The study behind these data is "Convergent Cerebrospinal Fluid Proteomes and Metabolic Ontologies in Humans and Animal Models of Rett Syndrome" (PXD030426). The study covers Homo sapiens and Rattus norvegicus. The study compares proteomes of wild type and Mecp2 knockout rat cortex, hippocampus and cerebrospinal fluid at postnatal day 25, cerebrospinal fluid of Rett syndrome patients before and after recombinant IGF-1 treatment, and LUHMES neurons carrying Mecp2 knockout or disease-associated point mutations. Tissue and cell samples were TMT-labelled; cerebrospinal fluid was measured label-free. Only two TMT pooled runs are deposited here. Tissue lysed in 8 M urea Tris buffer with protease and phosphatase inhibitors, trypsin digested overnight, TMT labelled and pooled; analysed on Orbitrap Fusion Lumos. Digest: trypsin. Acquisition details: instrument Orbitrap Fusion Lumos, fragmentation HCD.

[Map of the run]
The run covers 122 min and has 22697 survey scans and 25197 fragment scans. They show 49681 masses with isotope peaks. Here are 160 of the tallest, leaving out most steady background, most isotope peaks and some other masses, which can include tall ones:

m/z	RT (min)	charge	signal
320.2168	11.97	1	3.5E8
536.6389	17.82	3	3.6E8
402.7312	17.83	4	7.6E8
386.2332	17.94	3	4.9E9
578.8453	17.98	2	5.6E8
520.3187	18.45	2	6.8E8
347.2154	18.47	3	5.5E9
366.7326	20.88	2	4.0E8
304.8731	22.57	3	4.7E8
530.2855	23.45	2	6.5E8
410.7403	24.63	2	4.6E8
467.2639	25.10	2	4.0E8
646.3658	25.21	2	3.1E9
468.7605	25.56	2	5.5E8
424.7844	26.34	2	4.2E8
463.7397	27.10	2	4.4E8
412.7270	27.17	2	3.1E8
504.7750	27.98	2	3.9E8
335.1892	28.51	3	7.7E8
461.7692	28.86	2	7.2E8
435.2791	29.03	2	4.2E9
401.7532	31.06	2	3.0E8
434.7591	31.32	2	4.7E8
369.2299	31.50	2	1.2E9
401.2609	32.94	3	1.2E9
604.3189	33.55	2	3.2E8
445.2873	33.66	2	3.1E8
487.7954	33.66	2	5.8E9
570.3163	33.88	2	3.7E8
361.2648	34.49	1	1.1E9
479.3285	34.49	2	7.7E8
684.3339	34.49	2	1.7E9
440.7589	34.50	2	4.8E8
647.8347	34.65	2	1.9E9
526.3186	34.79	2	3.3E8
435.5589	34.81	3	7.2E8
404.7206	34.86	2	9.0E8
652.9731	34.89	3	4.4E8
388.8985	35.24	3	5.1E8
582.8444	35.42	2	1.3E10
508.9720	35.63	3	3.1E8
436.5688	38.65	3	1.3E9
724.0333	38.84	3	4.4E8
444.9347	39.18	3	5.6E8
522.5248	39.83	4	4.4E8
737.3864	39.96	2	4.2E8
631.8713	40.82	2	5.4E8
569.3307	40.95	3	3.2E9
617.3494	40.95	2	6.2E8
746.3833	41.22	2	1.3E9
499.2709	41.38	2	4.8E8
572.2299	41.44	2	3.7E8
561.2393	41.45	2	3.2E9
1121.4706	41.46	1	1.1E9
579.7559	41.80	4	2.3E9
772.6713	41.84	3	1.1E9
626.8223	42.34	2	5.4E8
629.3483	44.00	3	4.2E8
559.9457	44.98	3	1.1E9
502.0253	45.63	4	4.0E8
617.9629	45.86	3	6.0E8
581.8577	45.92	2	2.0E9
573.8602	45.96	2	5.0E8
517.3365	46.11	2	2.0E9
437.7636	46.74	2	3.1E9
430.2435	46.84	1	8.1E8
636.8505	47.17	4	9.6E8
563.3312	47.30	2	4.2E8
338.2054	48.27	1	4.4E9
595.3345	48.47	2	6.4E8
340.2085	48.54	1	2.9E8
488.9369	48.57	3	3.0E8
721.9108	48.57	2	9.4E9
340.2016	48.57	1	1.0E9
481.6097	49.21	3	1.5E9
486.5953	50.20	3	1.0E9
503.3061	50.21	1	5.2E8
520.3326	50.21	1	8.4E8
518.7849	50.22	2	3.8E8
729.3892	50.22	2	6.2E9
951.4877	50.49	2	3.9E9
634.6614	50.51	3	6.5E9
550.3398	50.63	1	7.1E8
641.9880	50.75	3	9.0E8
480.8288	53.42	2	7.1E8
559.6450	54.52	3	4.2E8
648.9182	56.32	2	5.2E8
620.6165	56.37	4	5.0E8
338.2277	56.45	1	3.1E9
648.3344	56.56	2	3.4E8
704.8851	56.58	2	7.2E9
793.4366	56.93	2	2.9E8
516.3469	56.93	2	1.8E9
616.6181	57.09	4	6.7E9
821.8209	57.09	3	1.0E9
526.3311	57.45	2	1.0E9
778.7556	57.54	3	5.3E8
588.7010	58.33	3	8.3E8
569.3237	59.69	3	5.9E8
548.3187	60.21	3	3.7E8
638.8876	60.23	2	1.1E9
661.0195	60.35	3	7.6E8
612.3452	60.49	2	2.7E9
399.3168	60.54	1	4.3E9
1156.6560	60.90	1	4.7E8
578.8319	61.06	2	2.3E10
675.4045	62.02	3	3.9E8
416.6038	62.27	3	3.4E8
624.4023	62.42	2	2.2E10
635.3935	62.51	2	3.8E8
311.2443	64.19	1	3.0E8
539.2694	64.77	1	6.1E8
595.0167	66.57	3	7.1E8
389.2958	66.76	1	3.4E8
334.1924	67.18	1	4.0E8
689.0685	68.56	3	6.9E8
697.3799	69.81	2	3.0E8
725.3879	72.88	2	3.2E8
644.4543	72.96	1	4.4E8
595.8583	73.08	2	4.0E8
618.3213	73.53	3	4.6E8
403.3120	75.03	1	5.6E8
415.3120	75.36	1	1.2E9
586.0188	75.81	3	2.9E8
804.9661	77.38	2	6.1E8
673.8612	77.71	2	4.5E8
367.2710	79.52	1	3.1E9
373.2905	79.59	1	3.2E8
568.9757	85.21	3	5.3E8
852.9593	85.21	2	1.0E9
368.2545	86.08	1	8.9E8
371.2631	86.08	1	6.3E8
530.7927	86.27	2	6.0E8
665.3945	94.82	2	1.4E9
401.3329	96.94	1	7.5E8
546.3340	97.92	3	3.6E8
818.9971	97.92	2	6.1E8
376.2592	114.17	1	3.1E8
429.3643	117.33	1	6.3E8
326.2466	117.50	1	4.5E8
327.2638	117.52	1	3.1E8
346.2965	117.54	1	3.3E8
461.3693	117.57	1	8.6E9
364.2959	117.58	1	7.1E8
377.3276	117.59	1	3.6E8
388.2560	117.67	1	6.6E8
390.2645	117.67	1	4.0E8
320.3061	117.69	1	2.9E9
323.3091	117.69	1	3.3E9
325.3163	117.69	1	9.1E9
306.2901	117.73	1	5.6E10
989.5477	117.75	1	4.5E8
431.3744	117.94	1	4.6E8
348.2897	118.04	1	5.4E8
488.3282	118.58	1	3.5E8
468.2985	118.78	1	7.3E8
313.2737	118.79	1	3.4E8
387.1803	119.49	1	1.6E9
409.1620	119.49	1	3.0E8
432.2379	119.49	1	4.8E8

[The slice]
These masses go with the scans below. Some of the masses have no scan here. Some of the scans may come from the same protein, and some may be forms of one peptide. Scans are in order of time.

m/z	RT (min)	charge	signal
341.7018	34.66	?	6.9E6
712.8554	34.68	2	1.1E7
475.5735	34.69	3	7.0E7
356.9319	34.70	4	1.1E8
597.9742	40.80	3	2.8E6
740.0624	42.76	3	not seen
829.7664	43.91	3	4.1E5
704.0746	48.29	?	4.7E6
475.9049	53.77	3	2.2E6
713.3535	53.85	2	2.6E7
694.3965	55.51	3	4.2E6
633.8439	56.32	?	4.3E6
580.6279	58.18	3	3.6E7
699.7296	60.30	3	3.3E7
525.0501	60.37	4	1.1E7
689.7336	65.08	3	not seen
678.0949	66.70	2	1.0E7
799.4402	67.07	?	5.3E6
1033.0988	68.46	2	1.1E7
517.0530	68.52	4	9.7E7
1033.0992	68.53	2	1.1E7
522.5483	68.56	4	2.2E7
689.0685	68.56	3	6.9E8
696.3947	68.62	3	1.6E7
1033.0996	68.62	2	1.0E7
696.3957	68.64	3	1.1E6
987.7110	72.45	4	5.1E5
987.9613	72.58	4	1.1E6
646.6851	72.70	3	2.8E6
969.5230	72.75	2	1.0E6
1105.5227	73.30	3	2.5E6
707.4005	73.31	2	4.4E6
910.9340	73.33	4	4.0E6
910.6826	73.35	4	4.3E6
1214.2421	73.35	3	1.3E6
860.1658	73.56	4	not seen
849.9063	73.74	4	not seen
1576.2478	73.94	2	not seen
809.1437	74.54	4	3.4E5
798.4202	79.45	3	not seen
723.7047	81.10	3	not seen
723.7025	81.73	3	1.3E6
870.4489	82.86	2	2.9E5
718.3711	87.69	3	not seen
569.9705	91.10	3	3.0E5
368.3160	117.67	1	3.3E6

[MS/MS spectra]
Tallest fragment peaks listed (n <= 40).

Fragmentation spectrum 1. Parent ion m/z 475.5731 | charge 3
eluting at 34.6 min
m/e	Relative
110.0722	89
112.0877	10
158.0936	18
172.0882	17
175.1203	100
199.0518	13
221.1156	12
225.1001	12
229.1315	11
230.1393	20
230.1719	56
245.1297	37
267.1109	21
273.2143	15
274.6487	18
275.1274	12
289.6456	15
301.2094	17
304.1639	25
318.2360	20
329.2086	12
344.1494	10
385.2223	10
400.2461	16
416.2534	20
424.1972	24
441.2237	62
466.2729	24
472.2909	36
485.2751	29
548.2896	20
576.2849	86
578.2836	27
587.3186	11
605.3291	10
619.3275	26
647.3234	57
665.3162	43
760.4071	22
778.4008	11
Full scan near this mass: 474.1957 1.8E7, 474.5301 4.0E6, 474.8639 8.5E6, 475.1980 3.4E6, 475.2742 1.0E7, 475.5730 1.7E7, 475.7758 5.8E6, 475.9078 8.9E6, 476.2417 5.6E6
Assigned peaks:
Imm-H	110.0722
Imm-R-17	112.0877
y1-17	158.0936
y1	175.1203
y3(2+)	221.1156
internal-SH	225.1001
intact tag	230.1719
internal-HE	267.1109
internal-HH	275.1274
y4(2+)	289.6456
y2	304.1639
b1	416.2534
y3-17	424.1972
y3	441.2237
a2	548.2896
b2	576.2849
y4	578.2836
a3	619.3275
b3	647.3234
y5	665.3162
b4	760.4071
y6	778.4008
Candidate sequences:
#1 (+229.16)-WC(+57.02)ALSHHER: 99%
Protein: Serotransferrin (TF, P02787, Homo sapiens)

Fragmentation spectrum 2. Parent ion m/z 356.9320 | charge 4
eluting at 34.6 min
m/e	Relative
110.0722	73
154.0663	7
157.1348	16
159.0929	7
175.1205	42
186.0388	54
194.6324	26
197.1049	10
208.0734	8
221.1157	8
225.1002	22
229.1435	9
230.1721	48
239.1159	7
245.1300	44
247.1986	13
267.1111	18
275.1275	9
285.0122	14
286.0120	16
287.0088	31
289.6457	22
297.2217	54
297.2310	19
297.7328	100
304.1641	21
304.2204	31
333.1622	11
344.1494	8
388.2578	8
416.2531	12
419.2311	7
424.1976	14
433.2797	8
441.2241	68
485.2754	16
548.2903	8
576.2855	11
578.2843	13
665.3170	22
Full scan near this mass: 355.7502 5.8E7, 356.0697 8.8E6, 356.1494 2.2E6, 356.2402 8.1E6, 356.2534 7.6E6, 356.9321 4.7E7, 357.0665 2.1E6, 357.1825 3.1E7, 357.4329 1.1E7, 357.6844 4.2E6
The same neutral mass as scan 1, at another charge and at about the same time. Recurring here: that scan's b2, y1, y2, y3, y3(2+), y4, y4(2+) and y5.
Assigned peaks:
Imm-H	110.0722
Imm-W	159.0929
y1	175.1205
y3(2+)	221.1157
intact tag	230.1721
y4(2+)	289.6457
y2	304.1641
y5(2+)	333.1622
a1	388.2578
b1	416.2531
y3-17	424.1976
y3	441.2241
a2	548.2903
b2	576.2855
y4	578.2843
y5	665.3170
Candidate sequences:
#1 (+229.16)-WC(+57.02)ALSHHER: 99%
Protein: Serotransferrin (TF, P02787, Homo sapiens)

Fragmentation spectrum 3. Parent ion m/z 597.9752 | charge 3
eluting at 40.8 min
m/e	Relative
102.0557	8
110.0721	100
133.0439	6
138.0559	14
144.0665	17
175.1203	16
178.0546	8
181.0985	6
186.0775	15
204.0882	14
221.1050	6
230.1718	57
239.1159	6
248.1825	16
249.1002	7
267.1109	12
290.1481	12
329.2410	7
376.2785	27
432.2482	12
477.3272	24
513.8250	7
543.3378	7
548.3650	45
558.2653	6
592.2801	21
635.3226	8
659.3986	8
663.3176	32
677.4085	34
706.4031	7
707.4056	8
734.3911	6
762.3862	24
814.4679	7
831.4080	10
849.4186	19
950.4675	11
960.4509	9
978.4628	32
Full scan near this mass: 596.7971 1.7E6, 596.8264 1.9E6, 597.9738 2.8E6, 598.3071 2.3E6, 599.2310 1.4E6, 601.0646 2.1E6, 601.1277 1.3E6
Assigned peaks:
Imm-E	102.0557
Imm-H	110.0721
Imm-C(cam)	133.0439
intact tag	230.1718
internal-EH-28	239.1159
internal-EH-18	249.1002
internal-EH	267.1109
y1	376.2785
b1	432.2482
y2	477.3272
y3	548.3650
b7(2+)	558.2653
b2	592.2801
a3	635.3226
y4-18	659.3986
b3	663.3176
y4	677.4085
a4	734.3911
b4	762.3862
y5	814.4679
b5-18	831.4080
b5	849.4186
a6	950.4675
b6-18	960.4509
b6	978.4628
Candidate sequences:
#1 (+229.16)-W(+15.99)C(+57.02)AVSEHEATK(+229.16): 90%
Protein: Serotransferrin (TF, P02787, Homo sapiens)

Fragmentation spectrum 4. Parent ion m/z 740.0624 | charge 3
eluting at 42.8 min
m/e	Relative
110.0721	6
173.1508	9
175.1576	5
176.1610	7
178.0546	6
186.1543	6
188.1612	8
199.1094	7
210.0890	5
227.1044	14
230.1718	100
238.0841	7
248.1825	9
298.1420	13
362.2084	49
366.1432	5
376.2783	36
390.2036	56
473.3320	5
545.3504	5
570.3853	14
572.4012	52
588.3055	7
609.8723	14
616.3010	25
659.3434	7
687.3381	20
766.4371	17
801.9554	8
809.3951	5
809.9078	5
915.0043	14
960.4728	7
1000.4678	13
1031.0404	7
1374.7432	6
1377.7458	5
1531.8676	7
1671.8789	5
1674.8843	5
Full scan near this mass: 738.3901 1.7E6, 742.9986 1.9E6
Assigned peaks:
internal-PT	199.1094
internal-PE	227.1044
intact tag	230.1718
internal-PEA	298.1420
a1	362.2084
y1	376.2783
b1	390.2036
y5(2+)	545.3504
y3	572.4012
a3	588.3055
y6(2+)	609.8723
b3	616.3010
a4	659.3434
b4	687.3381
y9(2+)	766.4371
y10(2+)	801.9554
y12(2+)	915.0043
internal-PTDEC(+57.02)K(+229.16)	960.4728
b7	1000.4678
y9	1531.8676
Candidate sequences:
#1 (+229.16)-C(+57.02)PEAPTDEC(+57.02)K(+229.16)PVK(+229.16): 99%
Protein: Serotransferrin (TF, P02787, Homo sapiens)

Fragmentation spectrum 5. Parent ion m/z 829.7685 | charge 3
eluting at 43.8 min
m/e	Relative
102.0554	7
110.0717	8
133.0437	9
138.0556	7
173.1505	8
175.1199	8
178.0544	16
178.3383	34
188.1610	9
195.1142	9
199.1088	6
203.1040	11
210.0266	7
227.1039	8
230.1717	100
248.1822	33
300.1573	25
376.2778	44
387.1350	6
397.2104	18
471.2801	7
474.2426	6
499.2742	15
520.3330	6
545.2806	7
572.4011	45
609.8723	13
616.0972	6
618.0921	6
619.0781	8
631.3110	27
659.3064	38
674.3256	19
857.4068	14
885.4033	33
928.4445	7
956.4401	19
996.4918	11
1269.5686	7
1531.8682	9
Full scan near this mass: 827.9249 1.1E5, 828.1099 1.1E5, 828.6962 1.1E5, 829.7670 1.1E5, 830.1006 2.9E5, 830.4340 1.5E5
Assigned peaks:
Imm-E	102.0554
Imm-C(cam)	133.0437
intact tag	230.1717
y1	376.2778
internal-C(+57.02)PE	387.1350
a3	471.2801
b3	499.2742
y3	572.4011
y6(2+)	609.8723
a4	631.3110
b4	659.3064
a6	857.4068
b6	885.4033
a7	928.4445
b7	956.4401
b10	1269.5686
y9	1531.8682
Candidate sequences:
#1 (+229.16)-E(-18.01)GTC(+57.02)PEAPTDEC(+57.02)K(+229.16)PVK(+229.16): 20%
#2 (+229.16)-EGT(-18.01)C(+57.02)PEAPTDEC(+57.02)K(+229.16)PVK(+229.16): 15%
The doubt is over which residue is modified.
Protein: Serotransferrin (TF, P02787, Homo sapiens), if the peptide is right

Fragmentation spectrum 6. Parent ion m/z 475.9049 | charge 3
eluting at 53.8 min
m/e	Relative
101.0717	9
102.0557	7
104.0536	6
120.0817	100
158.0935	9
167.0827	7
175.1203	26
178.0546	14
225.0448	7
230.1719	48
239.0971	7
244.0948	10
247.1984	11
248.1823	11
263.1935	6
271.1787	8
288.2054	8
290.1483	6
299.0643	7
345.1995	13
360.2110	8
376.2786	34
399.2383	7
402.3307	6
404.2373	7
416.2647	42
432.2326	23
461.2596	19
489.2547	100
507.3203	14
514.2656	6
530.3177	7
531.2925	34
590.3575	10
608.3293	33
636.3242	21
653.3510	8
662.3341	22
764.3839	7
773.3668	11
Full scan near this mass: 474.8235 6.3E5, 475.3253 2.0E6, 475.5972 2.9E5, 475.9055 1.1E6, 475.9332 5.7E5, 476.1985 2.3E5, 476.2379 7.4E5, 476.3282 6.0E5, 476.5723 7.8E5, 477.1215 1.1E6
Assigned peaks:
Imm-Q	101.0717
Imm-M	104.0536
Imm-F	120.0817
y1-17	158.0935
y1	175.1203
intact tag	230.1719
internal-N(+0.98)Q	244.0948
y2-17	271.1787
y2	288.2054
b1	345.1995
y3-17	399.2383
a2	404.2373
y3	416.2647
b2	432.2326
a3	461.2596
b3	489.2547
y4-17	514.2656
y4	531.2925
a4	608.3293
b4	636.3242
y5	662.3341
b5	764.3839
y6-17	773.3668
Candidate sequences:
#1 (+229.16)-DSGFQMN(+0.98)QLR: 98%
Protein: Serotransferrin (TF, P02787, Homo sapiens)

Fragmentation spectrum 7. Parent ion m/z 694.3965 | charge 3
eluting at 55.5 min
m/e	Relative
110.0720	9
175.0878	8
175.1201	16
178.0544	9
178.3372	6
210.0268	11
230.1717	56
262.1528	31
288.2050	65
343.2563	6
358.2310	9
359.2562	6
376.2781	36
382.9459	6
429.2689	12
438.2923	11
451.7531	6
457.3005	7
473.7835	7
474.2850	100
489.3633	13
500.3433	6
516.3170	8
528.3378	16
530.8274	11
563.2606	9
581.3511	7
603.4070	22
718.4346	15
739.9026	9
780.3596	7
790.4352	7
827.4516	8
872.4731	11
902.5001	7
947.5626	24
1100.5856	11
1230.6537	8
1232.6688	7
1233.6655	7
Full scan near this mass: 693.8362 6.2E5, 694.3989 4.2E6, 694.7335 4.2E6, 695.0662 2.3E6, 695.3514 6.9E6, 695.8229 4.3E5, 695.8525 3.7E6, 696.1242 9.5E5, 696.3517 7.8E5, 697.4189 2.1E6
Assigned peaks:
intact tag	230.1717
y1	376.2781
y5-18(2+)	451.7531
b5(2+)	474.2850
y2	489.3633
b6(2+)	530.8274
b7(2+)	581.3511
y3	603.4070
y4	718.4346
b9(2+)	739.9026
y5-18	902.5001
b5	947.5626
Candidate sequences:
#1 (+229.16)-K(+229.16)SASDLTW(+15.99)DNLK(+229.16): 90%
Protein: Serotransferrin (TF, P02787, Homo sapiens)

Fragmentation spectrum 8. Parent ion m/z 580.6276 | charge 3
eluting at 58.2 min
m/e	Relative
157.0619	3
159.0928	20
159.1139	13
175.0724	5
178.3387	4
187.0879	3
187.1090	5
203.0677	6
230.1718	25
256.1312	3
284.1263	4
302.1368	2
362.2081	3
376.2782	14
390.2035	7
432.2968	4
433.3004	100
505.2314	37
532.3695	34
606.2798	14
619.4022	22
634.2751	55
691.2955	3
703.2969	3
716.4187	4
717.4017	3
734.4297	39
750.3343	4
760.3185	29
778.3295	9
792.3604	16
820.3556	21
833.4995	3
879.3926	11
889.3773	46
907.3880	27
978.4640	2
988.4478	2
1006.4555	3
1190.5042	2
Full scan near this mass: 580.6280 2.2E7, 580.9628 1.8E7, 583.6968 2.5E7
Assigned peaks:
Imm-W	159.0928
internal-SV-28	159.1139
internal-N(+0.98)S-28	175.0724
internal-SV	187.1090
internal-N(+0.98)S	203.0677
intact tag	230.1718
internal-SVN(+0.98)-18	284.1263
internal-SVN(+0.98)	302.1368
a1	362.2081
y1	376.2782
b1	390.2035
y2	433.3004
b2	505.2314
y3	532.3695
a3	606.2798
y4	619.4022
b3	634.2751
y5-18	716.4187
y5-17	717.4017
y5	734.4297
a4	792.3604
b4	820.3556
y6	833.4995
a5	879.3926
b5-18	889.3773
b5	907.3880
a6	978.4640
b6-18	988.4478
b6	1006.4555
b8-18	1190.5042
Candidate sequences:
#1 (+229.16)-C(+57.02)DEWSVN(+0.98)SVGK(+229.16): 99%
Protein: Serotransferrin (TF, P02787, Homo sapiens)

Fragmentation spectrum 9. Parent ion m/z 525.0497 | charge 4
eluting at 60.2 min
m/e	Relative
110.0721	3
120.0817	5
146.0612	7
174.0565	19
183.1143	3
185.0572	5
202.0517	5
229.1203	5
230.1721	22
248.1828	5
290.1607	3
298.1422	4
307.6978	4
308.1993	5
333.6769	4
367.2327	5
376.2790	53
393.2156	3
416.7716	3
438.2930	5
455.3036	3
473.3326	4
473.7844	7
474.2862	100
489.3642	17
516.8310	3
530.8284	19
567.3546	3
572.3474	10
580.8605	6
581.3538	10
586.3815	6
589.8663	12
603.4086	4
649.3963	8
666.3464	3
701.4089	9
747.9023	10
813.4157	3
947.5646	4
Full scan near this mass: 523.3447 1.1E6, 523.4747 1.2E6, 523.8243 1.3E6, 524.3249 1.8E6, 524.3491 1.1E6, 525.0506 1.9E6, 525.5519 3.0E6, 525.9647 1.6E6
Relative to scan 7, the neutral mass is about 16.00 Da heavier. Recurring here: that scan's b5, b5(2+), b6(2+), b7(2+), y1, y2 and y3. Shifted by that mass, divided by the ion's charge: scan 7's b9(2+) to 747.9023.
Assigned peaks:
internal-DL	229.1203
intact tag	230.1721
y1	376.2790
b4(2+)	416.7716
b5(2+)	474.2862
y2	489.3642
b6(2+)	530.8284
b7-18(2+)	572.3474
b7(2+)	581.3538
y3-17	586.3815
y3	603.4086
y4-17	701.4089
b9(2+)	747.9023
b5	947.5646
Candidate sequences:
#1 (+229.16)-K(+229.16)SASDLTW(+31.99)DNLK(+229.16): 90%
Protein: Serotransferrin (TF, P02787, Homo sapiens)

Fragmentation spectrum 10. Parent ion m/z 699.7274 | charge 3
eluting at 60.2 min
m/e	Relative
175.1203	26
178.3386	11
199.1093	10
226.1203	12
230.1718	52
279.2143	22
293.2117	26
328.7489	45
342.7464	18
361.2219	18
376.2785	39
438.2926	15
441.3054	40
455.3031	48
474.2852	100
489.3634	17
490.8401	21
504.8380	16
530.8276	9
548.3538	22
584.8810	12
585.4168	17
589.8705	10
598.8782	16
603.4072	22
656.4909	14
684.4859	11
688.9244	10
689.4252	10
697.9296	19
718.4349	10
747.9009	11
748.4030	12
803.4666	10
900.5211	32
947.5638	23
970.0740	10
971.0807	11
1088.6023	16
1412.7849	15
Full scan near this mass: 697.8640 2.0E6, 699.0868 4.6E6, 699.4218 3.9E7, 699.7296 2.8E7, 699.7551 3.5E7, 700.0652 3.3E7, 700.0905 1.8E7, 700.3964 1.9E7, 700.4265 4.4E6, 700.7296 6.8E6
Same neutral mass as scan 9, in a different charge state and at about the same time. The peaks in common include scan 9's b5, b5(2+), b6(2+), b9(2+), y1, y2 and y3.
Assigned peaks:
intact tag	230.1718
y1	376.2785
b5(2+)	474.2852
y2	489.3634
b6(2+)	530.8276
y3	603.4072
y4	718.4349
b9(2+)	747.9009
b9(2+) isotope	748.4030
b5	947.5638
Candidate sequences:
#1 (+229.16)-K(+229.16)SASDLTW(+31.99)DNLK(+229.16): 90%
Protein: Serotransferrin (TF, P02787, Homo sapiens)

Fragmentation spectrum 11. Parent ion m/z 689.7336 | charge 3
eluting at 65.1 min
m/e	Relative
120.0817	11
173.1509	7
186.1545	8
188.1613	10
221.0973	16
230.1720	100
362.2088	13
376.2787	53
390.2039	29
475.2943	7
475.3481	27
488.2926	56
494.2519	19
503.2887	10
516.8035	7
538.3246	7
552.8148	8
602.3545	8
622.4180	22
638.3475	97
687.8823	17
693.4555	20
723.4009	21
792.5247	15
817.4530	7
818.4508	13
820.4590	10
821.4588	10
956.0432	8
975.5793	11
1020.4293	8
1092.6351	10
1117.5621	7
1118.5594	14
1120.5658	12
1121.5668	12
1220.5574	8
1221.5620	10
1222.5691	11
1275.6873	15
Assigned peaks:
Imm-F	120.0817
intact tag	230.1720
a1	362.2088
y1	376.2787
b1	390.2039
a2	475.2943
y2	475.3481
b4(2+)	488.2926
b2	503.2887
b5(2+)	516.8035
y3	622.4180
b8(2+)	638.3475
b9(2+)	687.8823
y4	693.4555
b10(2+)	723.4009
y5	792.5247
b4	975.5793
y9	1092.6351
b8	1275.6873
Candidate sequences:
#1 (+229.16)-C(+57.02)LK(+229.16)DGAGDVAFVK(+229.16): 99%
Protein: Serotransferrin (TF, P02787, Homo sapiens)

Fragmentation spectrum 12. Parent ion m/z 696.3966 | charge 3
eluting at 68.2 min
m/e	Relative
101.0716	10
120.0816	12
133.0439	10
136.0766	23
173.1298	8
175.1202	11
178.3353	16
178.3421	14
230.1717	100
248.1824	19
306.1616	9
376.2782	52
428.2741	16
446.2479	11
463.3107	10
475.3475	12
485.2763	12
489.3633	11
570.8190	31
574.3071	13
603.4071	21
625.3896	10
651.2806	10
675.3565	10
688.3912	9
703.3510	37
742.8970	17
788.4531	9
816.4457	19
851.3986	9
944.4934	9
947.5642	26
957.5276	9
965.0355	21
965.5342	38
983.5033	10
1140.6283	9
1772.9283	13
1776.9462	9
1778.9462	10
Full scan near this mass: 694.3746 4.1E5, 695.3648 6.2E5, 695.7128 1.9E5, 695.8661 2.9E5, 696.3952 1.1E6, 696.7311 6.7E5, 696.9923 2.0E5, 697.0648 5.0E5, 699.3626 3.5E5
Assigned peaks:
intact tag	230.1717
y1	376.2782
y2	489.3633
y7(2+)	570.8190
y3	603.4071
b9(2+)	742.8970
b5	947.5642
y7	1140.6283
Candidate sequences:
#1 (+229.16)-K(+229.16)SASDLTWDNLK(+229.16) and a sodium ion in place of a proton (+21.982 Da), position not fixed by the fragments: 40%
Protein: Serotransferrin (TF, P02787, Homo sapiens), if the peptide is right

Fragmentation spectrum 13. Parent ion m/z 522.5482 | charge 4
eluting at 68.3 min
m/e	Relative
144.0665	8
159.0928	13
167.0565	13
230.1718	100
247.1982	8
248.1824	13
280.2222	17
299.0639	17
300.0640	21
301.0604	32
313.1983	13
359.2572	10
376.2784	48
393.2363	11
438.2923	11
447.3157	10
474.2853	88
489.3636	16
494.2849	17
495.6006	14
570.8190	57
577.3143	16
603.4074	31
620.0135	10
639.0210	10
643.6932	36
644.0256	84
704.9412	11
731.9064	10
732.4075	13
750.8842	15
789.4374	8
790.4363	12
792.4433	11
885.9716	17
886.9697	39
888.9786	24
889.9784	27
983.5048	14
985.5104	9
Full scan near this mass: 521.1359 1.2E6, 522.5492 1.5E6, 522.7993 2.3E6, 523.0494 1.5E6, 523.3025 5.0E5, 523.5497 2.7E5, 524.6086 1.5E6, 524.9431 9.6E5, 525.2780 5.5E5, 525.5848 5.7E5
Assigned peaks:
Imm-W	159.0928
intact tag	230.1718
y1	376.2784
b5(2+)	474.2853
y2	489.3636
y7(2+)	570.8190
y3	603.4074
y11(2+)	750.8842
Candidate sequences:
#1 (+229.16)-K(+229.16)SASDLTWDNLK(+229.16) and a sodium ion in place of a proton (+21.982 Da), position not fixed by the fragments: 40%
Protein: Serotransferrin (TF, P02787, Homo sapiens), if the peptide is right

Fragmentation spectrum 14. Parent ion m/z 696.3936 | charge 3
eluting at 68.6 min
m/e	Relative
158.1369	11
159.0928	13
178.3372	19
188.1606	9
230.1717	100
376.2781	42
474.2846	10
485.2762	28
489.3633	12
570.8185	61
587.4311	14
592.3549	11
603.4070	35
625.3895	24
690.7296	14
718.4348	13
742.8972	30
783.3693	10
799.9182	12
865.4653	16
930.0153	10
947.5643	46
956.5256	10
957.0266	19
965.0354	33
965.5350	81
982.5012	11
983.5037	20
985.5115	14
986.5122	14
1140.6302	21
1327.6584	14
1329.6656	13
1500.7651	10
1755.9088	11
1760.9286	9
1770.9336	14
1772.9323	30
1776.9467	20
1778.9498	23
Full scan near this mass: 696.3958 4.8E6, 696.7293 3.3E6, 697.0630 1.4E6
Assigned peaks:
Imm-W	159.0928
intact tag	230.1717
y1	376.2781
b5(2+)	474.2846
y2	489.3633
y7(2+)	570.8185
b1	587.4311
y3	603.4070
p-17(3+)	690.7296
b9(2+)	742.8972
b10(2+)	799.9182
b5	947.5643
y7	1140.6302
y11	1500.7651
Candidate sequences:
#1 (+229.16)-K(+229.16)SASDLTWDNLK(+229.16) with a sodium ion in place of a proton (+21.982 Da); the site is not settled: 40%
Protein: Serotransferrin (TF, P02787, Homo sapiens), if the peptide is right

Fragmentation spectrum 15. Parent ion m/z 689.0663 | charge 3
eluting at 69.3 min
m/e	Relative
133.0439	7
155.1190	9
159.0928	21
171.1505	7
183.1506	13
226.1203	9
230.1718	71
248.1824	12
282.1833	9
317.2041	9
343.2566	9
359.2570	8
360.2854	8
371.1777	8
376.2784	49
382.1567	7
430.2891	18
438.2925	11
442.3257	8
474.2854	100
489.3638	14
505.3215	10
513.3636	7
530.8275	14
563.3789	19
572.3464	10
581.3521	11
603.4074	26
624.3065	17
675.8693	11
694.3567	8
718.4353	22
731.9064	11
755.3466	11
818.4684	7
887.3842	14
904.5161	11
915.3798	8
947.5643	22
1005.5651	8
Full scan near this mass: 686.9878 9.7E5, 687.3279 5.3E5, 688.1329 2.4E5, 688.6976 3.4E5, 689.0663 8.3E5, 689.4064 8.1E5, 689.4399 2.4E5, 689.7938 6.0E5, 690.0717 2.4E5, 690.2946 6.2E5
Against scan 7, the neutral mass is about 15.99 Da lighter. Shared peaks include scan 7's b5, b5(2+), b6(2+), b7(2+), y1, y2, y3 and y4. Shifted by that mass, divided by the ion's charge: that scan's b9(2+) to 731.9064.
Assigned peaks:
Imm-W	159.0928
intact tag	230.1718
y1	376.2784
b5(2+)	474.2854
y2	489.3638
b6(2+)	530.8275
b7-18(2+)	572.3464
b7(2+)	581.3521
y3	603.4074
y4	718.4353
b9(2+)	731.9064
y5	904.5161
b5	947.5643
y6	1005.5651
Candidate sequences:
#1 (+229.16)-K(+229.16)SASDLTWDNLK(+229.16): 99%
Protein: Serotransferrin (TF, P02787, Homo sapiens)

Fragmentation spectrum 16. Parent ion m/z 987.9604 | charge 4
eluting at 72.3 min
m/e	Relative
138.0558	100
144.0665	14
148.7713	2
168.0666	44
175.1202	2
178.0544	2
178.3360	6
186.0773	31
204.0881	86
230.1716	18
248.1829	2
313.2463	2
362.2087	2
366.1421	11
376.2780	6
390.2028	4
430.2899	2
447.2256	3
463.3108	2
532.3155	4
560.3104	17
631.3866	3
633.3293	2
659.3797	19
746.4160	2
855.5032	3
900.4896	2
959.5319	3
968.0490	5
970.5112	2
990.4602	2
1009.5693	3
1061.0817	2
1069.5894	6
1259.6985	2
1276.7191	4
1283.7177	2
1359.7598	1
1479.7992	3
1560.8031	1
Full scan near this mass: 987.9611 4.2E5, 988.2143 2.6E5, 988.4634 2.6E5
Assigned peaks:
HexNAc fragment	138.0558
HexNAc fragment	144.0665
HexNAc-2H2O	168.0666
HexNAc-H2O	186.0773
HexNAc	204.0881
intact tag	230.1716
a1	362.2087
HexHexNAc	366.1421
y1	376.2780
b1	390.2028
b2	447.2256
a3	532.3155
b3	560.3104
a4	631.3866
b4	659.3797
b6	855.5032
Y0(2+)	968.0490
Y1(2+)	1069.5894
y9-17	1259.6985
y9	1276.7191
Candidate sequences:
#1 (+229.16)-C(+57.02)GLVPVLAENYNK(+229.16) plus an N-glycan near 2013 Da; its composition is open, taking the precursor as the M+1 isotope peak: 90%
Protein: Serotransferrin (TF, P02787, Homo sapiens)

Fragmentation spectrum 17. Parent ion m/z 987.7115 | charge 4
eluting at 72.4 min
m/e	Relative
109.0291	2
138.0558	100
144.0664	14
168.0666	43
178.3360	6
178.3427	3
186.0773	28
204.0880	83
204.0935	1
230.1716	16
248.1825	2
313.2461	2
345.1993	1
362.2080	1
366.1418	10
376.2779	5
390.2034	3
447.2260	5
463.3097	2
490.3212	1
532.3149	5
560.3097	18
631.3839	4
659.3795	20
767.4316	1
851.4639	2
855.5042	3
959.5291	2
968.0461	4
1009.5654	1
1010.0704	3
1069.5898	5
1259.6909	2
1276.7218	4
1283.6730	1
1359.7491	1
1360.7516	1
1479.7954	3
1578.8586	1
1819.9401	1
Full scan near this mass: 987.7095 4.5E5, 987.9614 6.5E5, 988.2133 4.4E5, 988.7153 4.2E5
Assigned peaks:
HexNAc fragment	138.0558
HexNAc fragment	144.0664
HexNAc-2H2O	168.0666
HexNAc-H2O	186.0773
HexNAc	204.0880
intact tag	230.1716
a1	362.2080
HexHexNAc	366.1418
y1	376.2779
b1	390.2034
b2	447.2260
y2	490.3212
a3	532.3149
b3	560.3097
a4	631.3839
b4	659.3795
y4	767.4316
b6	855.5042
Y0(2+)	968.0461
Y1(2+)	1069.5898
y9-17	1259.6909
y9	1276.7218
Candidate sequences:
#1 (+229.16)-C(+57.02)GLVPVLAENYNK(+229.16) carrying about 2013 Da of N-glycan of unsettled composition: 90%
Protein: Serotransferrin (TF, P02787, Homo sapiens)

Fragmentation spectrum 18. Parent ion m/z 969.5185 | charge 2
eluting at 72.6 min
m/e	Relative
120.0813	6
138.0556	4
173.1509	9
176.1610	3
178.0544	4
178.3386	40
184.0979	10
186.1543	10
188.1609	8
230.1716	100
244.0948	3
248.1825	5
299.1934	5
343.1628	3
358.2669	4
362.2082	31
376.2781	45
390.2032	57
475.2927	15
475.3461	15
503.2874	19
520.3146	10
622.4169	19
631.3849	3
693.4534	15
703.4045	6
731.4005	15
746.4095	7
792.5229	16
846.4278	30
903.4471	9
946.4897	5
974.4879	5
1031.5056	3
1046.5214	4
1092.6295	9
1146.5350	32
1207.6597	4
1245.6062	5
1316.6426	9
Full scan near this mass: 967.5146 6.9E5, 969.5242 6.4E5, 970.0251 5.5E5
Relative to scan 11, the neutral mass is about 129.16 Da lighter. Recurring here: that scan's b1, b2, y1, y2, y3, y4, y5 and y9. Shifted by that mass: scan 11's b4 to 846.4278, b8 to 1146.5350.
Assigned peaks:
Imm-F	120.0813
intact tag	230.1716
internal-DGA	244.0948
internal-AGDV	343.1628
y1-18	358.2669
a1	362.2082
y1	376.2781
b1	390.2032
a2	475.2927
y2	475.3461
b2	503.2874
y3	622.4169
y4	693.4534
a3	703.4045
b3	731.4005
y5	792.5229
b4	846.4278
b5	903.4471
a6	946.4897
b6	974.4879
b7	1031.5056
y9	1092.6295
b8	1146.5350
y10	1207.6597
b9	1245.6062
b10	1316.6426
Candidate sequences:
#1 (+229.16)-C(+57.02)LK(+100.02)DGAGDVAFVK(+229.16): 90%
Protein: Serotransferrin (TF, P02787, Homo sapiens)

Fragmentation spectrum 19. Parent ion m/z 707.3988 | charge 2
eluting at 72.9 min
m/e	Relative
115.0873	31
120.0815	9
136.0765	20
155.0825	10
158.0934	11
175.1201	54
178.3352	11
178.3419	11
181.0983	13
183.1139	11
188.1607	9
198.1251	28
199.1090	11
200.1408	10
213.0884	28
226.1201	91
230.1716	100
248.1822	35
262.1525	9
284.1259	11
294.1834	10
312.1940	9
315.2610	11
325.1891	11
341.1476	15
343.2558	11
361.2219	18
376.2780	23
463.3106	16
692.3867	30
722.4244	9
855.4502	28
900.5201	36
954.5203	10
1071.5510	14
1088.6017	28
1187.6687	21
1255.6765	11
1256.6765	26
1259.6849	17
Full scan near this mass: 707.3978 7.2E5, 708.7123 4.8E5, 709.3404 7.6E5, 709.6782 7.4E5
Assigned peaks:
Imm-Y	136.0765
y1-17	158.0934
y1	175.1201
intact tag	230.1716
a1	315.2610
b1	343.2558
b4	692.3867
y6	722.4244
b5	855.4502
b6	954.5203
y9	1071.5510
Candidate sequences:
#1 (+229.16)-LGYEYVTAIR: 99%
Protein: Serotransferrin (TF, P02787, Homo sapiens)

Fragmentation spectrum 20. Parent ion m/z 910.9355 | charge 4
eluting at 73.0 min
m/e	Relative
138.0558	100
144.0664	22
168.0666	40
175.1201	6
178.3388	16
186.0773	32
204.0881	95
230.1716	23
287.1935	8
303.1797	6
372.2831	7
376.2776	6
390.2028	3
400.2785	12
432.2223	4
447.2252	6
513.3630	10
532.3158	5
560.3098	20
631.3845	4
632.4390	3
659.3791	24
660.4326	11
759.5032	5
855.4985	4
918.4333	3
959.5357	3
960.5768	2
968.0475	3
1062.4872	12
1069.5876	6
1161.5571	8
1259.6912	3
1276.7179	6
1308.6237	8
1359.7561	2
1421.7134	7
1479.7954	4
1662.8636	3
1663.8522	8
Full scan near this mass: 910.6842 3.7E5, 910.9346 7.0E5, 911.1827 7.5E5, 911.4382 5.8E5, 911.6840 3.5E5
Assigned peaks:
HexNAc fragment	138.0558
HexNAc fragment	144.0664
HexNAc-2H2O	168.0666
HexNAc-H2O	186.0773
HexNAc	204.0881
intact tag	230.1716
y1	376.2776
b1	390.2028
b2	447.2252
a3	532.3158
b3	560.3098
a4	631.3845
b4	659.3791
b6	855.4985
Y0(2+)	968.0475
Y1(2+)	1069.5876
y9-17	1259.6912
y9	1276.7179
Candidate sequences:
#1 (+229.16)-C(+57.02)GLVPVLAENYN(+1704.63)K(+229.16) selected as M+1: 90%
Protein: Serotransferrin (TF, P02787, Homo sapiens)

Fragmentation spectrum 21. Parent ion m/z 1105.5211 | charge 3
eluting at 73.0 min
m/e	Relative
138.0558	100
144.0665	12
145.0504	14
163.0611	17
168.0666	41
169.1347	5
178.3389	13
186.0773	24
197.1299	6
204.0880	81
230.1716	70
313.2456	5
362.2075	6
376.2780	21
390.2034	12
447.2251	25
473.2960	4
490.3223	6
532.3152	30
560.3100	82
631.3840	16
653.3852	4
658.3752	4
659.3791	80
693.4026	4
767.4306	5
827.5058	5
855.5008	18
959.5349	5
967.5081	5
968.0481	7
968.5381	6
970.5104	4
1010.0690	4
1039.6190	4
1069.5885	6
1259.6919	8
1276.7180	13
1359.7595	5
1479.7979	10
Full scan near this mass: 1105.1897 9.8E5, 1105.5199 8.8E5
Assigned peaks:
HexNAc fragment	138.0558
HexNAc fragment	144.0665
HexNAc-2H2O	168.0666
internal-VP-28	169.1347
HexNAc-H2O	186.0773
internal-VP	197.1299
HexNAc	204.0880
intact tag	230.1716
a1	362.2075
y1	376.2780
b1	390.2034
b2	447.2251
y2-17	473.2960
y2	490.3223
a3	532.3152
b3	560.3100
a4	631.3840
y3	653.3852
b4	659.3791
y4	767.4306
a6	827.5058
b6	855.5008
y6	967.5081
Y0(2+)	968.0481
b8	1039.6190
Y1(2+)	1069.5885
y9-17	1259.6919
y9	1276.7180
Candidate sequences:
#1 (+229.16)-C(+57.02)GLVPVLAENYN(+1378.48)K(+229.16) selected as M+1: 90%
Protein: Serotransferrin (TF, P02787, Homo sapiens)

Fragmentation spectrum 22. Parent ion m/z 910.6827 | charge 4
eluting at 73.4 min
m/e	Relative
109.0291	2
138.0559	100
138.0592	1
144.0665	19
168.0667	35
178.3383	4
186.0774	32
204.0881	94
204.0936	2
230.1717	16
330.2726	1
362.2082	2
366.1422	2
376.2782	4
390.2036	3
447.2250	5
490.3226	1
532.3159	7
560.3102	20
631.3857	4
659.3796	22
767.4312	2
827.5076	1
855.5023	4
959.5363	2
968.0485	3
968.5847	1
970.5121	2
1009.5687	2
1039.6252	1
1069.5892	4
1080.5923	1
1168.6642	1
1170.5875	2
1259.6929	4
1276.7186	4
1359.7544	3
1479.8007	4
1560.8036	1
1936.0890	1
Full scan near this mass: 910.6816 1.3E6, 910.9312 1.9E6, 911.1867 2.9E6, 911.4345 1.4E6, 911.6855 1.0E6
Assigned peaks:
HexNAc fragment	138.0559
HexNAc fragment	144.0665
HexNAc-2H2O	168.0667
HexNAc-H2O	186.0774
HexNAc	204.0881
intact tag	230.1717
a1	362.2082
HexHexNAc	366.1422
y1	376.2782
b1	390.2036
b2	447.2250
y2	490.3226
a3	532.3159
b3	560.3102
a4	631.3857
b4	659.3796
y4	767.4312
a6	827.5076
b6	855.5023
Y0(2+)	968.0485
b7	968.5847
b8	1039.6252
Y1(2+)	1069.5892
y7	1080.5923
b9	1168.6642
y9-17	1259.6929
y9	1276.7186
Candidate sequences:
#1 (+229.16)-C(+57.02)GLVPVLAENYN(+1704.63)K(+229.16): 90%
Protein: Serotransferrin (TF, P02787, Homo sapiens)

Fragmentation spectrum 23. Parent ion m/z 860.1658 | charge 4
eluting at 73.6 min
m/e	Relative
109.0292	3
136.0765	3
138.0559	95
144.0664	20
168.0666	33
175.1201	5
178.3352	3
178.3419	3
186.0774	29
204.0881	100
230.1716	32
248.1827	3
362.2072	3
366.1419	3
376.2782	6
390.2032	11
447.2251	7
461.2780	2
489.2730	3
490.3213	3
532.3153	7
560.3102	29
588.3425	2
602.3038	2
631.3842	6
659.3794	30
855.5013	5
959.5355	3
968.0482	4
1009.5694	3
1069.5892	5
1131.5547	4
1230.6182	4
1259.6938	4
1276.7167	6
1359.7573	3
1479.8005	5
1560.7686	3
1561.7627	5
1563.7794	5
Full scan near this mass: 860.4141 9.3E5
Assigned peaks:
Imm-Y	136.0765
HexNAc fragment	138.0559
HexNAc fragment	144.0664
HexNAc-2H2O	168.0666
HexNAc-H2O	186.0774
HexNAc	204.0881
intact tag	230.1716
a1	362.2072
HexHexNAc	366.1419
y1	376.2782
b1	390.2032
b2	447.2251
y2	490.3213
a3	532.3153
b3	560.3102
a4	631.3842
b4	659.3794
b6	855.5013
Y0(2+)	968.0482
Y1(2+)	1069.5892
y9-17	1259.6938
y9	1276.7167
Candidate sequences:
#1 (+229.16)-C(+57.02)GLVPVLAENYN(+1501.56)K(+229.16) selected as M+1: 90%
Protein: Serotransferrin (TF, P02787, Homo sapiens)

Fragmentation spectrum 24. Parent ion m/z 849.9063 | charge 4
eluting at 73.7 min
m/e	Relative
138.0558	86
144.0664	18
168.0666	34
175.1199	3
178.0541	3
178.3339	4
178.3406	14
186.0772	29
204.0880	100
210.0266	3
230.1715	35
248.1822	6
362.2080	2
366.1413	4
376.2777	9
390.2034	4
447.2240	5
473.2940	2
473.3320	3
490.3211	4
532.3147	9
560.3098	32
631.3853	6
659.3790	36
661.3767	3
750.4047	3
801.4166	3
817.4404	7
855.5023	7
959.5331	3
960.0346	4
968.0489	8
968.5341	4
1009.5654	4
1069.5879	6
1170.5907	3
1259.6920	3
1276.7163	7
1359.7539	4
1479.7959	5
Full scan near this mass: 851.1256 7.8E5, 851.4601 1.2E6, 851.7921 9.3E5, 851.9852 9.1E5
Assigned peaks:
HexNAc fragment	138.0558
HexNAc fragment	144.0664
HexNAc-2H2O	168.0666
HexNAc-H2O	186.0772
HexNAc	204.0880
intact tag	230.1715
a1	362.2080
HexHexNAc	366.1413
y1	376.2777
b1	390.2034
b2	447.2240
y2-17	473.2940
y2	490.3211
a3	532.3147
b3	560.3098
a4	631.3853
b4	659.3790
y4-17	750.4047
b6	855.5023
Y0(2+)	968.0489
Y1(2+)	1069.5879
y9-17	1259.6920
y9	1276.7163
Candidate sequences:
#1 (+229.16)-C(+57.02)GLVPVLAENYN(+1460.53)K(+229.16) selected as M+1: 90%
Protein: Serotransferrin (TF, P02787, Homo sapiens)

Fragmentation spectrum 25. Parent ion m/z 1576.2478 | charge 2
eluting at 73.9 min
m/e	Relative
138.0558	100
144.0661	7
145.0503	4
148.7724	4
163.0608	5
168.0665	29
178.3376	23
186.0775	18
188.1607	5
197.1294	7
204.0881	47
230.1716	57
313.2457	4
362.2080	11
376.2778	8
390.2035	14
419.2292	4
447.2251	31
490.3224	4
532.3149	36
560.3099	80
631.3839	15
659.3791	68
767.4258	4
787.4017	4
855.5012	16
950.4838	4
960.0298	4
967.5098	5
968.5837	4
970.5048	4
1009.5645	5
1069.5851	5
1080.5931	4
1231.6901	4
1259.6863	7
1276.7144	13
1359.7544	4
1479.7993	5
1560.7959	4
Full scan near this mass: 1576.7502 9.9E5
Assigned peaks: nothing assigned
Candidate sequences: unidentified

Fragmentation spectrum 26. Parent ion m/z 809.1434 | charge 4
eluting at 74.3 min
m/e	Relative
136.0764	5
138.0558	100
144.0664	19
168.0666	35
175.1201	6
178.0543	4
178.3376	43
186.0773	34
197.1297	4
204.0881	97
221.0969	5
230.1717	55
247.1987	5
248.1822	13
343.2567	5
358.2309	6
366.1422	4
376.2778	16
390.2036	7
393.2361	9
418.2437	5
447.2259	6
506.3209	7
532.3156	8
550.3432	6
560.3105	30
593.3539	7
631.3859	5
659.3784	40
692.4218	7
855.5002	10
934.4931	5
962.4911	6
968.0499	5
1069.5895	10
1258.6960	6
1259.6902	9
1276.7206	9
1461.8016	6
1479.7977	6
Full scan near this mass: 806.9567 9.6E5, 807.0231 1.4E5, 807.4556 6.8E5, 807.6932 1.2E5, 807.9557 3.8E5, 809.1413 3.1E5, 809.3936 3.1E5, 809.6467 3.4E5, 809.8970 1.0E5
Assigned peaks:
Imm-Y	136.0764
HexNAc fragment	138.0558
HexNAc fragment	144.0664
HexNAc-2H2O	168.0666
HexNAc-H2O	186.0773
internal-VP	197.1297
HexNAc	204.0881
intact tag	230.1717
HexHexNAc	366.1422
y1	376.2778
b1	390.2036
b2	447.2259
a3	532.3156
b3	560.3105
a4	631.3859
b4	659.3784
b6	855.5002
Y0(2+)	968.0499
Y1(2+)	1069.5895
y9-18	1258.6960
y9-17	1259.6902
y9	1276.7206
Candidate sequences:
#1 (+229.16)-C(+57.02)GLVPVLAENYN(+1298.48)K(+229.16): 90%
Protein: Serotransferrin (TF, P02787, Homo sapiens)

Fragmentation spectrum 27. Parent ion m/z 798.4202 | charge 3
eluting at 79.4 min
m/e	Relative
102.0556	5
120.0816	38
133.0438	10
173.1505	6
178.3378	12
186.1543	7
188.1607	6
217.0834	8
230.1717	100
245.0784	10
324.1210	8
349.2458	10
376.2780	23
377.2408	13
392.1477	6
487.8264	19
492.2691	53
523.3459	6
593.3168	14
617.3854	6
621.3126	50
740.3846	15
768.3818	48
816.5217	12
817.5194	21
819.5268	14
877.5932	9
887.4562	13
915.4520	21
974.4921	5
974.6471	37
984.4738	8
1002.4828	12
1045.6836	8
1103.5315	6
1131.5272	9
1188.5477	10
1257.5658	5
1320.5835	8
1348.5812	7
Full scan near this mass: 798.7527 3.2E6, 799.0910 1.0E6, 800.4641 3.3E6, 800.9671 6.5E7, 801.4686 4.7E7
Assigned peaks:
Imm-E	102.0556
Imm-F	120.0816
Imm-C(cam)	133.0438
internal-SE	217.0834
intact tag	230.1717
internal-DE	245.0784
a1	349.2458
y1	376.2780
b1	377.2408
internal-DEF	392.1477
y5(2+)	487.8264
b2	492.2691
y6(2+)	523.3459
a3	593.3168
b3	621.3126
a4	740.3846
b4	768.3818
y4	877.5932
a5	887.4562
b5	915.4520
a6	974.4921
y5	974.6471
b6-18	984.4738
b6	1002.4828
y6	1045.6836
a7	1103.5315
b7	1131.5272
b8	1188.5477
a9	1320.5835
b9	1348.5812
Candidate sequences:
#1 (+229.16)-FDEFFSEGC(+57.02)APGSK(+229.16)K(+229.16): 99%
Protein: Serotransferrin (TF, P02787, Homo sapiens)

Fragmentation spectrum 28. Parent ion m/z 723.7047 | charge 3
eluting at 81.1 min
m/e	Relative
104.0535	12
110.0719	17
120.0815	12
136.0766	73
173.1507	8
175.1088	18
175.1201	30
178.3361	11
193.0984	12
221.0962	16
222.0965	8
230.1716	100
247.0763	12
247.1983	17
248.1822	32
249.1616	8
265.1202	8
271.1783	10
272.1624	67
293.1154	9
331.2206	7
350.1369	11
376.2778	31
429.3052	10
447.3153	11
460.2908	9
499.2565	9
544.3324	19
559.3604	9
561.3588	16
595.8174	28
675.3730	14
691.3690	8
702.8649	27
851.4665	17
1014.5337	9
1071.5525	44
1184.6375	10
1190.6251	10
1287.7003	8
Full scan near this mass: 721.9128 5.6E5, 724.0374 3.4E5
Assigned peaks:
Imm-M	104.0535
Imm-Y	136.0766
y1	175.1201
intact tag	230.1716
b2	247.0763
y2-17	271.1783
internal-VTA	272.1624
internal-GYE	350.1369
y4	460.2908
y8-17(2+)	499.2565
internal-DAK(+229.16)	544.3324
y5	559.3604
b4	675.3730
internal-DAK(+229.16)M(+15.99)	691.3690
y7	851.4665
y8	1014.5337
y9	1071.5525
y10	1184.6375
Candidate sequences:
#1 MDAK(+229.16)M(+15.99)YLGYEYVTAIR: 98%
Protein: Serotransferrin (TF, P02787, Homo sapiens)

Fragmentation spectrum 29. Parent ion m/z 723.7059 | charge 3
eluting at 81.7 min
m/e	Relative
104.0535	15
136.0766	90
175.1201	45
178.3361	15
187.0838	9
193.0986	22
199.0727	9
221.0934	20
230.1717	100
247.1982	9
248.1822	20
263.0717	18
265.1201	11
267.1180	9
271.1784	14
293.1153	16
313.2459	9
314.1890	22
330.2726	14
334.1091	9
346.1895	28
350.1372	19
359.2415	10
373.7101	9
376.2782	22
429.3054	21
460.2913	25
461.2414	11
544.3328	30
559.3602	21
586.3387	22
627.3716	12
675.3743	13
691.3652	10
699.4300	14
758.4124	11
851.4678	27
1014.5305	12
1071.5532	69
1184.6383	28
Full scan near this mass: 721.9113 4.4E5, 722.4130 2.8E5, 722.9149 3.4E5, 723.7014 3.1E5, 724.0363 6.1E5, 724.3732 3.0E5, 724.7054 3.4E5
Same precursor as scan 28. A modification may sit on another residue here, which would move the fragments between the two sites. Shared peaks include scan 28's y1, y4, y5, y7, y8, y9 and y10.
Assigned peaks:
Imm-M	104.0535
Imm-Y	136.0766
y1	175.1201
internal-GY-28	193.0986
b2-64	199.0727
internal-GY	221.0934
intact tag	230.1717
b2	263.0717
internal-YE-28	265.1201
y2-17	271.1784
internal-YE	293.1153
b3	334.1091
b4(2+)	346.1895
internal-GYE	350.1372
y3	359.2415
internal-AK(+229.16)	429.3054
y4	460.2913
internal-DAK(+229.16)	544.3328
y5	559.3602
b4-64	627.3716
internal-DAK(+229.16)M	675.3743
b4	691.3652
b5-64	758.4124
y7	851.4678
y8	1014.5305
y9	1071.5532
y10	1184.6383
Candidate sequences:
#1 M(+15.99)DAK(+229.16)MYLGYEYVTAIR: 90%
Protein: Serotransferrin (TF, P02787, Homo sapiens)

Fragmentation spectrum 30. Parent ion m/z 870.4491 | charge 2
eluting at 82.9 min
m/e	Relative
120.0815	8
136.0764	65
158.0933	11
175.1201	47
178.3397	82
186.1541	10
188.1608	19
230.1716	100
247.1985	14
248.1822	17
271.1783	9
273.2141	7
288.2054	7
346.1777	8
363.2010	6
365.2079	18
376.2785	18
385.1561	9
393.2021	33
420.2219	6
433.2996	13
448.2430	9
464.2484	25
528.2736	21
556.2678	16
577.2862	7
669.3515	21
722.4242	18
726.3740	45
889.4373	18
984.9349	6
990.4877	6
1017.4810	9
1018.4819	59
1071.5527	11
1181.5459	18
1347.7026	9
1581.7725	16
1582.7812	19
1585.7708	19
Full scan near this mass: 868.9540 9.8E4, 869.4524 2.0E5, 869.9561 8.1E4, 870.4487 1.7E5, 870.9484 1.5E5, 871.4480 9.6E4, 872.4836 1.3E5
Against scan 19, this peptide measures about 326.10 Da heavier. The peaks in common include that scan's y1, y6 and y9. Shifted by that mass: scan 19's b1 to 669.3515 (b3 here), b4 to 1018.4819 (b6 here), b5 to 1181.5459 (b7 here).
Assigned peaks:
Imm-Y	136.0764
y1-17	158.0933
y1	175.1201
intact tag	230.1716
y2-17	271.1783
y2	288.2054
a1	365.2079
b1	393.2021
a2	528.2736
b2	556.2678
b3	669.3515
y6	722.4242
b4	726.3740
b5	889.4373
a6	990.4877
b6	1018.4819
y9	1071.5527
b7	1181.5459
y11	1347.7026
Candidate sequences:
#1 (+229.16)-M(+31.99)YLGYEYVTAIR: 90%
Protein: Serotransferrin (TF, P02787, Homo sapiens)

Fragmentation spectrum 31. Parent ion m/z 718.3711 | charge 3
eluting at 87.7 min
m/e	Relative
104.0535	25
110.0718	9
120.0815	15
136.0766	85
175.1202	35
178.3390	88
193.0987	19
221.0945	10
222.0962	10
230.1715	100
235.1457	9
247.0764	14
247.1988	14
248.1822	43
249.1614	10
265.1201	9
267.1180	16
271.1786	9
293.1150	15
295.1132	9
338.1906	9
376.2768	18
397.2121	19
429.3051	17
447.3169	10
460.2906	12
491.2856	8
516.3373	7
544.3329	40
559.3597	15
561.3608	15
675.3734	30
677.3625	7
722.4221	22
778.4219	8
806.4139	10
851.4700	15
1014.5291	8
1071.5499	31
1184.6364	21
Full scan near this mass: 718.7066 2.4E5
Compared with scan 28, this peptide measures about 16.00 Da lighter. Shared peaks include scan 28's b4, y1, y4, y5, y7, y8, y9 and y10.
Assigned peaks:
Imm-M	104.0535
Imm-Y	136.0766
y1	175.1202
intact tag	230.1715
b2	247.0764
y2-17	271.1786
b4(2+)	338.1906
y4	460.2906
internal-DAK(+229.16)	544.3329
y5	559.3597
b4	675.3734
y6	722.4221
a5	778.4219
b5	806.4139
y7	851.4700
y8	1014.5291
y9	1071.5499
y10	1184.6364
Candidate sequences:
#1 MDAK(+229.16)MYLGYEYVTAIR: 99%
Protein: Serotransferrin (TF, P02787, Homo sapiens)

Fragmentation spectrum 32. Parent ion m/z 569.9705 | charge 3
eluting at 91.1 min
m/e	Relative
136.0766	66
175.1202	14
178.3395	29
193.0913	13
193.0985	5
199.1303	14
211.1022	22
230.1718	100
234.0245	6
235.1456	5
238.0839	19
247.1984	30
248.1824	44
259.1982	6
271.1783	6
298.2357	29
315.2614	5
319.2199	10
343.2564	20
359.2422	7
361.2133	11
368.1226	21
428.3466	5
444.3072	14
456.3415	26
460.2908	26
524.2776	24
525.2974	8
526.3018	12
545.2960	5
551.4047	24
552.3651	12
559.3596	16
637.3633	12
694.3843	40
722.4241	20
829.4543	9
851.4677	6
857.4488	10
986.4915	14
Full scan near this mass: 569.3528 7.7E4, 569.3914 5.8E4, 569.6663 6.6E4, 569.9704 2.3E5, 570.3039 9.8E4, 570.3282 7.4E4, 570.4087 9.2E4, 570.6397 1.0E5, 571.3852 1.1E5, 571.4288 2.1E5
Relative to scan 30, this peptide measures about 31.99 Da lighter. Shared peaks include that scan's y1 and y6. Moved by the same mass: that scan's b1 to 361.2133, b2 to 524.2776, b3 to 637.3633, b4 to 694.3843, b5 to 857.4488.
Assigned peaks:
Imm-Y	136.0766
y1	175.1202
intact tag	230.1718
y2-17	271.1783
y3	359.2422
b1	361.2133
y4	460.2908
b2	524.2776
y5	559.3596
b3	637.3633
b4	694.3843
y6	722.4241
a5	829.4543
y7	851.4677
b5	857.4488
b6	986.4915
Candidate sequences:
#1 (+229.16)-MYLGYEYVTAIR: 99%
Protein: Serotransferrin (TF, P02787, Homo sapiens)

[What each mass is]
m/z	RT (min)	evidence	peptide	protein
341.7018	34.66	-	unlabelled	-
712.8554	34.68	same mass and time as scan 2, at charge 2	(+229.16)-WC(+57.02)ALSHHER	TF
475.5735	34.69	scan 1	(+229.16)-WC(+57.02)ALSHHER	TF
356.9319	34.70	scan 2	(+229.16)-WC(+57.02)ALSHHER	TF
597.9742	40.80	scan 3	(+229.16)-W(+15.99)C(+57.02)AVSEHEATK(+229.16)	TF
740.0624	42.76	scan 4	(+229.16)-C(+57.02)PEAPTDEC(+57.02)K(+229.16)PVK(+229.16)	TF
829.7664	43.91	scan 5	(+229.16)-E(-18.01)GTC(+57.02)PEAPTDEC(+57.02)K(+229.16)PVK(+229.16) (only a guess)	TF, if the peptide is right
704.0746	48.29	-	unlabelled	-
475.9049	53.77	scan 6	(+229.16)-DSGFQMN(+0.98)QLR	TF
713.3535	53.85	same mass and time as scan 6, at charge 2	(+229.16)-DSGFQMN(+0.98)QLR	TF
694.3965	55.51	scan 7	(+229.16)-K(+229.16)SASDLTW(+15.99)DNLK(+229.16)	TF
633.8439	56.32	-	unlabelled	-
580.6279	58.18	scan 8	(+229.16)-C(+57.02)DEWSVN(+0.98)SVGK(+229.16)	TF
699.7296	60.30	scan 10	(+229.16)-K(+229.16)SASDLTW(+31.99)DNLK(+229.16)	TF
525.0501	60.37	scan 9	(+229.16)-K(+229.16)SASDLTW(+31.99)DNLK(+229.16)	TF
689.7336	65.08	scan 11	(+229.16)-C(+57.02)LK(+229.16)DGAGDVAFVK(+229.16)	TF
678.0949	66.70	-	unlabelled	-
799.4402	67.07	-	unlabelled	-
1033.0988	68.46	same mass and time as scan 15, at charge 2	(+229.16)-K(+229.16)SASDLTWDNLK(+229.16)	TF
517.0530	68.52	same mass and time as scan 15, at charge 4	(+229.16)-K(+229.16)SASDLTWDNLK(+229.16)	TF
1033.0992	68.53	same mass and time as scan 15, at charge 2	(+229.16)-K(+229.16)SASDLTWDNLK(+229.16)	TF
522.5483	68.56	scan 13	(+229.16)-K(+229.16)SASDLTWDNLK(+229.16) and a sodium ion in place of a proton (+21.982 Da), position not fixed by the fragments (only a guess)	TF, if the peptide is right
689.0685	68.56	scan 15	(+229.16)-K(+229.16)SASDLTWDNLK(+229.16)	TF
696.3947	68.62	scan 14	(+229.16)-K(+229.16)SASDLTWDNLK(+229.16) with a sodium ion in place of a proton (+21.982 Da); the site is not settled (only a guess)	TF, if the peptide is right
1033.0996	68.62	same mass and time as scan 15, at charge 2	(+229.16)-K(+229.16)SASDLTWDNLK(+229.16)	TF
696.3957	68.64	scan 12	(+229.16)-K(+229.16)SASDLTWDNLK(+229.16) with a sodium ion in place of a proton (+21.982 Da) (unlocalised) (only a guess)	TF, if the peptide is right
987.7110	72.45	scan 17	(+229.16)-C(+57.02)GLVPVLAENYNK(+229.16) with an N-glycan of about 2013 Da, composition not settled	TF
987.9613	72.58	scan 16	(+229.16)-C(+57.02)GLVPVLAENYNK(+229.16) carrying about 2013 Da of N-glycan of unsettled composition, taking the precursor as the M+1 isotope peak	TF
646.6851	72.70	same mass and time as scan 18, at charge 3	(+229.16)-C(+57.02)LK(+100.02)DGAGDVAFVK(+229.16)	TF
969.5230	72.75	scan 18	(+229.16)-C(+57.02)LK(+100.02)DGAGDVAFVK(+229.16)	TF
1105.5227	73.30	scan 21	(+229.16)-C(+57.02)GLVPVLAENYN(+1378.48)K(+229.16) selected as M+1	TF
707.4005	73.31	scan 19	(+229.16)-LGYEYVTAIR	TF
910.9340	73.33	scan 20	(+229.16)-C(+57.02)GLVPVLAENYN(+1704.63)K(+229.16) selected as M+1	TF
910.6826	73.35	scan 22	(+229.16)-C(+57.02)GLVPVLAENYN(+1704.63)K(+229.16)	TF
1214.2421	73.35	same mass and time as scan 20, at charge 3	(+229.16)-C(+57.02)GLVPVLAENYN(+1704.63)K(+229.16) selected as M+1	TF
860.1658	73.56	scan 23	(+229.16)-C(+57.02)GLVPVLAENYN(+1501.56)K(+229.16) selected as M+1	TF
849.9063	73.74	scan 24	(+229.16)-C(+57.02)GLVPVLAENYN(+1460.53)K(+229.16) selected as M+1	TF
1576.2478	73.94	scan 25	unlabelled	-
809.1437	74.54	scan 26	(+229.16)-C(+57.02)GLVPVLAENYN(+1298.48)K(+229.16)	TF
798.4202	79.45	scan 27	(+229.16)-FDEFFSEGC(+57.02)APGSK(+229.16)K(+229.16)	TF
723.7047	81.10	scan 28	MDAK(+229.16)M(+15.99)YLGYEYVTAIR	TF
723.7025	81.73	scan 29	M(+15.99)DAK(+229.16)MYLGYEYVTAIR	TF
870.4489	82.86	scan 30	(+229.16)-M(+31.99)YLGYEYVTAIR	TF
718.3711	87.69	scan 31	MDAK(+229.16)MYLGYEYVTAIR	TF
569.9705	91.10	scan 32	(+229.16)-MYLGYEYVTAIR	TF
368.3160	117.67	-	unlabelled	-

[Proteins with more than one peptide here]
- Scans 1, 2, 3, 4, 6, 7, 8, 9, 10, 11, 15, 16, 17, 18, 19, 20, 21, 22, 23, 24, 26, 27, 28, 29, 30, 31 and 32: 12 peptides of Serotransferrin (TF, P02787, Homo sapiens). These scans cover residues 27-37, 123-132, 213-225, 328-343, 350-371, 374-384, 421-433, 453-464 and 495-509 of its 698 residues. Scans 5, 12, 13 and 14 may belong here too.